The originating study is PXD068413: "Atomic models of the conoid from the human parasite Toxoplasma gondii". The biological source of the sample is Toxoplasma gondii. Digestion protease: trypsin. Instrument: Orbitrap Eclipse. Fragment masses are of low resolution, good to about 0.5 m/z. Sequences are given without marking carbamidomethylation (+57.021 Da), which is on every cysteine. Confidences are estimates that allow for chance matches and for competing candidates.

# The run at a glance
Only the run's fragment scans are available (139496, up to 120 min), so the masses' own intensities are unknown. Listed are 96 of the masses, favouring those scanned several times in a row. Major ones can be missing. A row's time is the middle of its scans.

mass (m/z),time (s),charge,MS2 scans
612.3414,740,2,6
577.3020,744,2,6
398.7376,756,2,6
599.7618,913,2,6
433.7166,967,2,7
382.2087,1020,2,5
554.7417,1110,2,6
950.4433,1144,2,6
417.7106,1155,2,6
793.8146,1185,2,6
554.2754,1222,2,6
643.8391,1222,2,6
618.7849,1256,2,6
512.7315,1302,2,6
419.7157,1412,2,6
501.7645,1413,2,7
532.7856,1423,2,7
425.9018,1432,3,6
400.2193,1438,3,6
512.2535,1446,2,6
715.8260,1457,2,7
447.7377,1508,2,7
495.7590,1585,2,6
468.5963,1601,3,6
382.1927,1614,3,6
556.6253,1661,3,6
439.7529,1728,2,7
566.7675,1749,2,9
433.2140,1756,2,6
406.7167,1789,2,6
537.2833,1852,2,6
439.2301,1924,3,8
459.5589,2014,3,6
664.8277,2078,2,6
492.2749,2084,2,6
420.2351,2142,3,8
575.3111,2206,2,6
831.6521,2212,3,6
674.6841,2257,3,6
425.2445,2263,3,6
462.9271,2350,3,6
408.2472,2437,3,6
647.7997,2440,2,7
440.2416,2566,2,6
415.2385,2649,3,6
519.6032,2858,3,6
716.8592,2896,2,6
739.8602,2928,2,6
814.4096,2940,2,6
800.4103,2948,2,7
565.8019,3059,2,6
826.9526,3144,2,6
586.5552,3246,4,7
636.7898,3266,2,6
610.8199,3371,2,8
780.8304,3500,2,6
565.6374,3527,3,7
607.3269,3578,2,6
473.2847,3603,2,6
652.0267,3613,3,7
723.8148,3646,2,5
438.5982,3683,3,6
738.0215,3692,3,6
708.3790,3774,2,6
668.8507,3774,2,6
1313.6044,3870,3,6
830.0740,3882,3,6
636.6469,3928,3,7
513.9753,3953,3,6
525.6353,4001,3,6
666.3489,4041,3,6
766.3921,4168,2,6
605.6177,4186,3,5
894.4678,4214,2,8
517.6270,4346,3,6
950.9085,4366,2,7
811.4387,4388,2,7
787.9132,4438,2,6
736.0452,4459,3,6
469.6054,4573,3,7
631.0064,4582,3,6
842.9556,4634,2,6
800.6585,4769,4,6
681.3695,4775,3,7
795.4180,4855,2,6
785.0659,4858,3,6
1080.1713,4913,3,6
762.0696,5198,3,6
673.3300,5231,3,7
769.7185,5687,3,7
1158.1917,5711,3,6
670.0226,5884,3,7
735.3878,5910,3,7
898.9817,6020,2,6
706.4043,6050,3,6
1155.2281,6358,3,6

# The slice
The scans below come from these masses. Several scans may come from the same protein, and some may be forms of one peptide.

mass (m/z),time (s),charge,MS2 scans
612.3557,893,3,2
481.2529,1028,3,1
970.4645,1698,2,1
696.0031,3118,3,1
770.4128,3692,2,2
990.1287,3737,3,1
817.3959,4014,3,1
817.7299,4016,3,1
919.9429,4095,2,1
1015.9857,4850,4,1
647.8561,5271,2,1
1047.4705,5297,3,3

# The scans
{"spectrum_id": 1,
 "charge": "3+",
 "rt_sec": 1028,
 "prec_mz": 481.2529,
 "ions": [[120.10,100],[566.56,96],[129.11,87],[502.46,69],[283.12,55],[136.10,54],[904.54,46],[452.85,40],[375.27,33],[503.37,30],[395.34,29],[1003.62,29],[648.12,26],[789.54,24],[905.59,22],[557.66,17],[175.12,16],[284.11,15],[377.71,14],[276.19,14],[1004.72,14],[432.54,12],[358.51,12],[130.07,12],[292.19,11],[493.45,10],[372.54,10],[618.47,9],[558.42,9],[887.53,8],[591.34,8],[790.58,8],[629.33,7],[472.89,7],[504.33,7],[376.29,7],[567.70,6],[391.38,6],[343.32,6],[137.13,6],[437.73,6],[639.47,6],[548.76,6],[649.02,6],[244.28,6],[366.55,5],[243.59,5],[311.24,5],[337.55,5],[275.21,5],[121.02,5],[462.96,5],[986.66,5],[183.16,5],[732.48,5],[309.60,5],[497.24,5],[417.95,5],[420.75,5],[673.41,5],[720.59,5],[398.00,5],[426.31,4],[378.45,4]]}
Peaks accounted for: y1 = 175.12 | y2 = 276.19 | y3 = 375.27 | y4 = 503.37 | y5 = 618.47 | y6 = 732.48 | y7 = 789.54 | y7(2+) = 395.34 | y8 = 904.54 | y8(2+) = 452.85 | y9 = 1003.62 | y9(2+) = 502.46 | y10(2+) = 566.56 | y11(2+) = 648.12 | y11(3+) = 432.54 | b2 = 311.24 | y9-18(2+) = 493.45 | a2 = 283.12 | immonium F = 120.10 | immonium Y = 136.10 | y3 isotope = 376.29 | y4 isotope = 504.33 | y7 isotope = 790.58 | y8 isotope = 905.59 | y9 isotope = 1004.72
Match: FYKVDGNDKVTR [0.99]
Protein: Ribosomal-ubiquitin protein RPS27A (RPS27A, A0A125YIT7)

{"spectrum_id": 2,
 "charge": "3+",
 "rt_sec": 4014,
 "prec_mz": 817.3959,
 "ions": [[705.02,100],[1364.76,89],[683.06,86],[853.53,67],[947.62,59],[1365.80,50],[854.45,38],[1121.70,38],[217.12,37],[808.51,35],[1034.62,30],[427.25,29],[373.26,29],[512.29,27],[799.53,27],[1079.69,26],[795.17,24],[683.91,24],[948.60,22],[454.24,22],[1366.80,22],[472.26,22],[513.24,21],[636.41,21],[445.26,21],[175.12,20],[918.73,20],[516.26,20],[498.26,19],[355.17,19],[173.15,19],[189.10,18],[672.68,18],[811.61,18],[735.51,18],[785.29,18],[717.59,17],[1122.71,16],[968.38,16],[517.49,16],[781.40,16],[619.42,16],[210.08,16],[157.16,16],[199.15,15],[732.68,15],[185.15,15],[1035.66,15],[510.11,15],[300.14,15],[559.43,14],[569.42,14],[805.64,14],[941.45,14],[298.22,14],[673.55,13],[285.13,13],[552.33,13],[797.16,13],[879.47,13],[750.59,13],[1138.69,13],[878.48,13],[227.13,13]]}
Peaks accounted for: y6 = 619.42 | y8 = 853.53 | y11 = 1138.69 | y13 = 1364.76 | y13(2+) = 683.06 | y14(2+) = 732.68 | y18(2+) = 918.73 | b2 = 217.12 | b4 = 445.26 | b5 = 516.26 | b16(2+) = 799.53 | y5-18 = 472.26 | b2-18 = 199.15 | b5-18 = 498.26 | b22-18(2+) = 1079.69 | a2 = 189.10 | b4-18 or y8(2+) = 427.25 | y9 or y19(2+) = 968.38 | prec-18(3+) = 811.61 | y8 isotope = 854.45 | y13 isotope = 1365.80
Match: SELDAVGTVDVPEGLDPHEGSAQK [0.99]
Protein: Transmembrane protein (TGME49_275460, S8ESM0)

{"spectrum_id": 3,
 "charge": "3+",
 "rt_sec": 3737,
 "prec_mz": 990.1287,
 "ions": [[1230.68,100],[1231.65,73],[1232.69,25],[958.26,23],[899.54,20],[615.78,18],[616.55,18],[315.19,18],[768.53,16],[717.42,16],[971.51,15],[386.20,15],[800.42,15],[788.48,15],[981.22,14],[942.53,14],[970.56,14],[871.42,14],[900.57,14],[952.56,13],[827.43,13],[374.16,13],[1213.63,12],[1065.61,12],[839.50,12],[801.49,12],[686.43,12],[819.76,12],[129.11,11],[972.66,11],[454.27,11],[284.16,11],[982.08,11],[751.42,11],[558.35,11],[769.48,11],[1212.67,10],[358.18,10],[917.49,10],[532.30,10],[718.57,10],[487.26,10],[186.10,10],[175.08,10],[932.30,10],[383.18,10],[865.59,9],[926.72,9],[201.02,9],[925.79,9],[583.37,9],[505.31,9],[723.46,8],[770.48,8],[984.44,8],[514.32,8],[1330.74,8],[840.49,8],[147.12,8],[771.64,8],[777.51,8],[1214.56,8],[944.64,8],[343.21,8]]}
Peaks accounted for: y1 = 147.12 | y5 = 532.30 | y7 = 717.42 | y8 = 788.48 | y9 = 917.49 | y12 = 1230.68 | b3 = 315.19 | b8 = 768.53 | b9 = 839.50 | b11 = 1065.61 | y5-18 = 514.32 | y9-18 = 899.54 | y12-17 = 1213.63 | b8-17 = 751.42 | b4 or y4-18 = 386.20 | b12 or y12-18 = 1212.67 | b8 isotope = 769.48 | b9 isotope = 840.49 | y9-18 isotope = 900.57 | y12-17 isotope = 1214.56 | y12 isotope = 1231.65
Match: AENAPDAVAPEM(+15.99)LAQNVPTDEAGQQDAAK with an M+1 precursor [0.90]
Protein: Rhoptry neck protein RON10 (RON10, S8F7R7)

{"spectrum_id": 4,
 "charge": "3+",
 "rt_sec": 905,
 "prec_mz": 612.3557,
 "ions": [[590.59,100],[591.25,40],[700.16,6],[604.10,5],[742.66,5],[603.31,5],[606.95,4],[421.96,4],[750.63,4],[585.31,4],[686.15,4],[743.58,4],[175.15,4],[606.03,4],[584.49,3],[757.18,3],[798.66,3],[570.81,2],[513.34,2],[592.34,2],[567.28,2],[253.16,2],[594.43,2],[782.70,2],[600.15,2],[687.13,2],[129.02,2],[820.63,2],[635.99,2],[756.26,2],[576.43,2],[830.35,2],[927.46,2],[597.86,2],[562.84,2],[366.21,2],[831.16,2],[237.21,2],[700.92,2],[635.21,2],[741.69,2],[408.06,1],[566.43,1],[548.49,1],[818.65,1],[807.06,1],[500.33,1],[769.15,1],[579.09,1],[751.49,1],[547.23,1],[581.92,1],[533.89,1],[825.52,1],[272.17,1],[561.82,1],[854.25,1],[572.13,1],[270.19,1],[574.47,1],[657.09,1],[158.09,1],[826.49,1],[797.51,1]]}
Peaks accounted for: no assignments
Match: none found

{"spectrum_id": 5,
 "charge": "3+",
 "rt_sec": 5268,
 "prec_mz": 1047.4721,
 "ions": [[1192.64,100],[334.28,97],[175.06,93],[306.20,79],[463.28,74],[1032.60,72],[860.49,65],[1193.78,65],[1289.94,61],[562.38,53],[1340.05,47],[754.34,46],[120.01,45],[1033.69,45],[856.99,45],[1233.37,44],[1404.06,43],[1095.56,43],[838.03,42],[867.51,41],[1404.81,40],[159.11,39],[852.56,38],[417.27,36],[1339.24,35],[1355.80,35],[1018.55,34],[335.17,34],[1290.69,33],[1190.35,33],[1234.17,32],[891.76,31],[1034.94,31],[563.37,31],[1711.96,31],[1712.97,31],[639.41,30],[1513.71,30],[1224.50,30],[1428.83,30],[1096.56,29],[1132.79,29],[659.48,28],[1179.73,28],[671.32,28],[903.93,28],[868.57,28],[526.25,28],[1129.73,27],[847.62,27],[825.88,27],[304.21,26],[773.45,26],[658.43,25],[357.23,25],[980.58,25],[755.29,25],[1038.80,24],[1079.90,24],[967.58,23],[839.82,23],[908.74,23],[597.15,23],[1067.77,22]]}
Peaks accounted for: no assignments
Match: no peptide assigned

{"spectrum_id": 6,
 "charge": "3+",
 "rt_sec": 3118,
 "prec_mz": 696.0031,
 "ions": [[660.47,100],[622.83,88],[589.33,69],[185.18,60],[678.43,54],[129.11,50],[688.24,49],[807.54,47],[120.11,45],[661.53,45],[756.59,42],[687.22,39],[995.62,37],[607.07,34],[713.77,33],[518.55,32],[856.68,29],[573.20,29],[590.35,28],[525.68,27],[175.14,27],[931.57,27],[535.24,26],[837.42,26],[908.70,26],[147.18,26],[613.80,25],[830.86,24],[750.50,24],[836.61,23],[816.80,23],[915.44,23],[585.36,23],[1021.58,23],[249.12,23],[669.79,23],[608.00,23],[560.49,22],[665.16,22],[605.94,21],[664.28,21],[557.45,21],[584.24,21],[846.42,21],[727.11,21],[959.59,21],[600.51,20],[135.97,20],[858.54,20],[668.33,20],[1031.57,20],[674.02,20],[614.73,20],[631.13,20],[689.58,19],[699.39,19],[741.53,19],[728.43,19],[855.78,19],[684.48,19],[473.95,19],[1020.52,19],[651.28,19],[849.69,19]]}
Peaks accounted for: y1 = 175.14 | y4 = 518.55 | y5 = 589.33 | y6 = 660.47 | y7 = 807.54 | y8 = 908.70 | y9 = 995.62 | y15(2+) = 756.59 | b10 = 1020.52 | b14(2+) = 713.77 | b9-18 = 931.57 | immonium F = 120.11 | y5 isotope = 590.35 | y6 isotope = 661.53
Match: TKESESEGTAASTFAATLER [0.90]
Protein: Transmembrane protein (TGME49_275460, S8ESM0)

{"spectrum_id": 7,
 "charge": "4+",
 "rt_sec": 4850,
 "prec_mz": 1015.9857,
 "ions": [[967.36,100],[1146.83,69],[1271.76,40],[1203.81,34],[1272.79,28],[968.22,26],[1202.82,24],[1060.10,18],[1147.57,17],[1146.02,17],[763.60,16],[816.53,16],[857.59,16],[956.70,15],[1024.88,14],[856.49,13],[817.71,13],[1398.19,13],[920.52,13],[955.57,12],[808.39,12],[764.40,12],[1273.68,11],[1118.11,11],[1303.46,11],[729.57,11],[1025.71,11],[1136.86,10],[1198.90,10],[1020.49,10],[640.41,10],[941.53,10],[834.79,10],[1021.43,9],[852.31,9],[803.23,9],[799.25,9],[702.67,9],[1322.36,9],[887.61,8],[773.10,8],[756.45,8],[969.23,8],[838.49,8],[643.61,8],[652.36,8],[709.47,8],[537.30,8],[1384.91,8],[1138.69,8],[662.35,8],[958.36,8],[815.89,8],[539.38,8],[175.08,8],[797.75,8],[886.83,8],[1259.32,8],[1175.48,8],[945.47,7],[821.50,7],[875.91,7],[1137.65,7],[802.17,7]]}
Peaks accounted for: y1 = 175.08 | y8 = 816.53 | y12 = 1271.76 | y13 = 1384.91 | y18(2+) = 967.36 | y19(2+) = 1024.88 | y20(2+) = 1060.10 | y22(2+) = 1146.02 | y23(2+) = 1202.82 | y23(3+) = 802.17 | y24(2+) = 1259.32 | b5 = 537.30 | b6 = 652.36 | b7 = 709.47 | b8 = 856.49 | b9 = 955.57 | b12(2+) = 643.61 | b14(2+) = 729.57 | b15(2+) = 773.10 | b8-18 = 838.49 | y12 isotope = 1272.79
Match: SQHAIDGFVSDQGDSLLGDADPANEHLPTEQPLSSVSAR [0.99]
Protein: Transmembrane protein (TGME49_275460, S8ESM0)

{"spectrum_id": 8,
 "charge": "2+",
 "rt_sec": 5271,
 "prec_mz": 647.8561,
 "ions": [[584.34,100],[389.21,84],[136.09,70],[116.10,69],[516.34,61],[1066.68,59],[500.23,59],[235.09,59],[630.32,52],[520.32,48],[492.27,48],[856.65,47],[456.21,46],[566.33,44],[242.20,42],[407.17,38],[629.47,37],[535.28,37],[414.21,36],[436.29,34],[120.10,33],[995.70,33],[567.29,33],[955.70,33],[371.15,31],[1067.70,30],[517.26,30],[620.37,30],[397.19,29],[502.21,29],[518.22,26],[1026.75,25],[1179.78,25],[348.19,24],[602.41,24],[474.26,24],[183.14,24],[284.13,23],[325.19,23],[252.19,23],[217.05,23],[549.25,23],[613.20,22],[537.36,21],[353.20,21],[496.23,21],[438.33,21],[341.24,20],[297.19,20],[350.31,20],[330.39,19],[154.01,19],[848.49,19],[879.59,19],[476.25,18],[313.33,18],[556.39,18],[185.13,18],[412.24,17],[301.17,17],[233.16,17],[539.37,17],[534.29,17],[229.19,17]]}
Peaks accounted for: y1 = 116.10 | y2 = 229.19 | b4 = 414.21 | b8 = 848.49 | b9 = 995.70 | b10 = 1066.68 | b11 = 1179.78 | b3-18 = 297.19 | b4-17 = 397.19 | immonium F = 120.10 | immonium Y = 136.09 | b10 isotope = 1067.70
Match: KGEVTLYGFALP [0.90]
Protein: Uncharacterized protein (TGME49_202760, S8F641)

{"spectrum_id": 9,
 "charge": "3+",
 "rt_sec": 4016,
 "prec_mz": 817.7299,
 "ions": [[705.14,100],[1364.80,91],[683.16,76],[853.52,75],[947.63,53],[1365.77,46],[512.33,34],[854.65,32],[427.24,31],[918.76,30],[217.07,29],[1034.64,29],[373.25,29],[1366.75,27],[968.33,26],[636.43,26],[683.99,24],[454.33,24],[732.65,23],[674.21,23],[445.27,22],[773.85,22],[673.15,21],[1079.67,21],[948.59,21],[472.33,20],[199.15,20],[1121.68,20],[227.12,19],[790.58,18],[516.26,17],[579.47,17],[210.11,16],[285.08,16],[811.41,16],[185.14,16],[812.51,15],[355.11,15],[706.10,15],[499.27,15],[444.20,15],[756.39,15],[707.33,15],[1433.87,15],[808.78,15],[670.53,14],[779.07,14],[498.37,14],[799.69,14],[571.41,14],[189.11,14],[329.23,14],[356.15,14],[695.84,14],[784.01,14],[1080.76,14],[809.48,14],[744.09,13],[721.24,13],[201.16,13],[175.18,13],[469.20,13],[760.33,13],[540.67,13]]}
Peaks accounted for: y7 = 756.39 | y8 = 853.52 | y13 = 1364.80 | y13(2+) = 683.16 | y14(2+) = 732.65 | y18(2+) = 918.76 | b2 = 217.07 | b4 = 445.27 | b5 = 516.26 | b16(2+) = 799.69 | y3-17 = 329.23 | y5-18 = 472.33 | y11-17 = 1121.68 | b2-18 = 199.15 | b5-18 = 498.37 | b22-18(2+) = 1079.67 | a2 = 189.11 | b4-18 or y8(2+) = 427.24 | y19(2+) or y9 = 968.33 | y8 isotope = 854.65 | y13 isotope = 1365.77
Match: SELDAVGTVDVPEGLDPHEGSAQK with an M+1 precursor [0.90]
Protein: Transmembrane protein (TGME49_275460, S8ESM0)

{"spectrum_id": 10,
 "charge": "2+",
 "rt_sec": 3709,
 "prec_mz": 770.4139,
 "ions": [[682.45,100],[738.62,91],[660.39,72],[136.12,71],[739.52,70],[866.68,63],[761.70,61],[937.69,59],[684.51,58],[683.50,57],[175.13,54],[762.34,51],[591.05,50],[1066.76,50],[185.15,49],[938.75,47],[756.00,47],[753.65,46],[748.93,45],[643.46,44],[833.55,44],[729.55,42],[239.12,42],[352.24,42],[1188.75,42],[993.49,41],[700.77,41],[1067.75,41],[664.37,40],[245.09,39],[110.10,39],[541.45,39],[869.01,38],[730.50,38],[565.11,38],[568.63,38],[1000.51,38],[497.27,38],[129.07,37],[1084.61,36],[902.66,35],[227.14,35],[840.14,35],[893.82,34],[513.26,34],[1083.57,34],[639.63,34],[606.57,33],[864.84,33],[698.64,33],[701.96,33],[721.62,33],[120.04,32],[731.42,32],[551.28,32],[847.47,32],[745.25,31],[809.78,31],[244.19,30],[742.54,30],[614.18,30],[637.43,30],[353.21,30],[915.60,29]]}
Peaks accounted for: y1 = 175.13 | y6 = 682.45 | y8 = 866.68 | y9 = 937.69 | y10 = 1066.76 | b2 = 245.09 | b2-18 = 227.14 | prec-18(2+) = 761.70 | y6 isotope = 683.50 | y10 isotope = 1067.75
Match: M(+15.99)PTQEAALPLSPIR [0.99]
Protein: Uncharacterized protein (TGME49_320160, S8GSI0)

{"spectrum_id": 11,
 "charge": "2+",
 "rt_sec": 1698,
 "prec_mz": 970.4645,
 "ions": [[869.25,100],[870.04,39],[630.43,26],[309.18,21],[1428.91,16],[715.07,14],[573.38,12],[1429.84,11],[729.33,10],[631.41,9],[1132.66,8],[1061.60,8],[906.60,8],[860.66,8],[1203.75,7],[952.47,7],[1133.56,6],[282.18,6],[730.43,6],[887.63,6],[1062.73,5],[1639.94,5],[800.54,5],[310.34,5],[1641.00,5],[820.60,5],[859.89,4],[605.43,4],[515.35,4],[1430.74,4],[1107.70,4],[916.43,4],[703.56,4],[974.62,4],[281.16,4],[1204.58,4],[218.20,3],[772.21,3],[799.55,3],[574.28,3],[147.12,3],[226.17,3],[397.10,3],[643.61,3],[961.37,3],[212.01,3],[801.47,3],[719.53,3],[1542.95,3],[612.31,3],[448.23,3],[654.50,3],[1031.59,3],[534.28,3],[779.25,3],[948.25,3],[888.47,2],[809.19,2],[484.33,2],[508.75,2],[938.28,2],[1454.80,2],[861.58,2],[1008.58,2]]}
Peaks accounted for: y1 = 147.12 | y2 = 218.20 | y7 = 573.38 | y8 = 630.43 | y9 = 729.33 | y10 = 800.54 | y11 = 887.63 | y12 = 974.62 | y13 = 1061.60 | y14 = 1132.66 | y15 = 1203.75 | y17 = 1428.91 | y17(2+) = 715.07 | y18 = 1542.95 | y18(2+) = 772.21 | y19 = 1639.94 | y19(2+) = 820.60 | y20(2+) = 869.25 | b3-18 = 282.18 | b7-17 = 719.53 | y7 isotope = 574.28 | y8 isotope = 631.41 | y9 isotope = 730.43 | y10 isotope = 801.47 | y11 isotope = 888.47 | y13 isotope = 1062.73 | y14 isotope = 1133.56 | y15 isotope = 1204.58 | y17 isotope = 1429.84 | y19 isotope = 1641.00
Match: DSPPNPQAASSSAVGPGGGSAK with an M+1 precursor [0.99]
Protein: Uncharacterized protein (TGME49_202760, S8F641)

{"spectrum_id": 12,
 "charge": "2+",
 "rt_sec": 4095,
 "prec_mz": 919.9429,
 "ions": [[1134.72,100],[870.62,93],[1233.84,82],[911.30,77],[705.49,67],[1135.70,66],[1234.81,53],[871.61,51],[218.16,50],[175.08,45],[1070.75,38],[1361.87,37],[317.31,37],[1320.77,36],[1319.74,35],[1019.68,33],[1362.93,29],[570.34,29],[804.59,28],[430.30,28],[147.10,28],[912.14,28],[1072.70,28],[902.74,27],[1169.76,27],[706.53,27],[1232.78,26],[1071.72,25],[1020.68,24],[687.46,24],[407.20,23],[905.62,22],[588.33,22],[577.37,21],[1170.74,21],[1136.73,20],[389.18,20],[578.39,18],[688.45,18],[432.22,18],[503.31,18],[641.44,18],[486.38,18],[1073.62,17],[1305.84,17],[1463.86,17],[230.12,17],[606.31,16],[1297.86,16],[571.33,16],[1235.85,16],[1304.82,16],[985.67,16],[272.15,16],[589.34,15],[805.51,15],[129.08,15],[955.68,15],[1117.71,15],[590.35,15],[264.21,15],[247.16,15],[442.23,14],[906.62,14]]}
Peaks accounted for: y1 = 175.08 | y4 = 486.38 | y8 = 870.62 | y9 = 985.67 | y10 = 1072.70 | y11 = 1232.78 | y12 = 1319.74 | b3 = 407.20 | b3-18 = 389.18 | b4-17 = 503.31 | a2 = 264.21 | prec-18(2+) = 911.30 | y8 isotope = 871.61 | y10 isotope = 1073.62 | y12 isotope = 1320.77
Match: QYDLSCSDPATDIVVR [0.90]
Protein: Integral membrane protein, DUF56 family protein, putative (TGME49_315930, A0A125YV30)

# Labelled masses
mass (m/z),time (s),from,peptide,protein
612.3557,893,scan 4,not assigned,-
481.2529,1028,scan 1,FYKVDGNDKVTR,RPS27A
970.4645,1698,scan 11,DSPPNPQAASSSAVGPGGGSAK with an M+1 precursor,Uncharacterized protein (S8F641)
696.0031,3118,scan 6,TKESESEGTAASTFAATLER,Transmembrane protein (S8ESM0)
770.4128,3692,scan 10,M(+15.99)PTQEAALPLSPIR,Uncharacterized protein (S8GSI0)
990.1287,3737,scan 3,AENAPDAVAPEM(+15.99)LAQNVPTDEAGQQDAAK with an M+1 precursor,RON10
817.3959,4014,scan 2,SELDAVGTVDVPEGLDPHEGSAQK,Transmembrane protein (S8ESM0)
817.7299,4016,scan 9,SELDAVGTVDVPEGLDPHEGSAQK with an M+1 precursor,Transmembrane protein (S8ESM0)
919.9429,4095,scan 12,QYDLSCSDPATDIVVR,"Integral membrane protein, DUF56 family protein, putative (A0A125YV30)"
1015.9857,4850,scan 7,SQHAIDGFVSDQGDSLLGDADPANEHLPTEQPLSSVSAR,Transmembrane protein (S8ESM0)
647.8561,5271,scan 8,KGEVTLYGFALP,Uncharacterized protein (S8F641)
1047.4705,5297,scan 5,not assigned,-

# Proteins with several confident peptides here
- Scans 2, 6, 7 and 9: 3 peptides of Transmembrane protein (TGME49_275460, S8ESM0). These scans cover residues 79-141 and 145-164 of its 285 residues.
- Scans 8 and 11: 2 peptides of Uncharacterized protein (TGME49_202760, S8F641). These scans cover residues 113-134 and 353-364 of its 364 residues.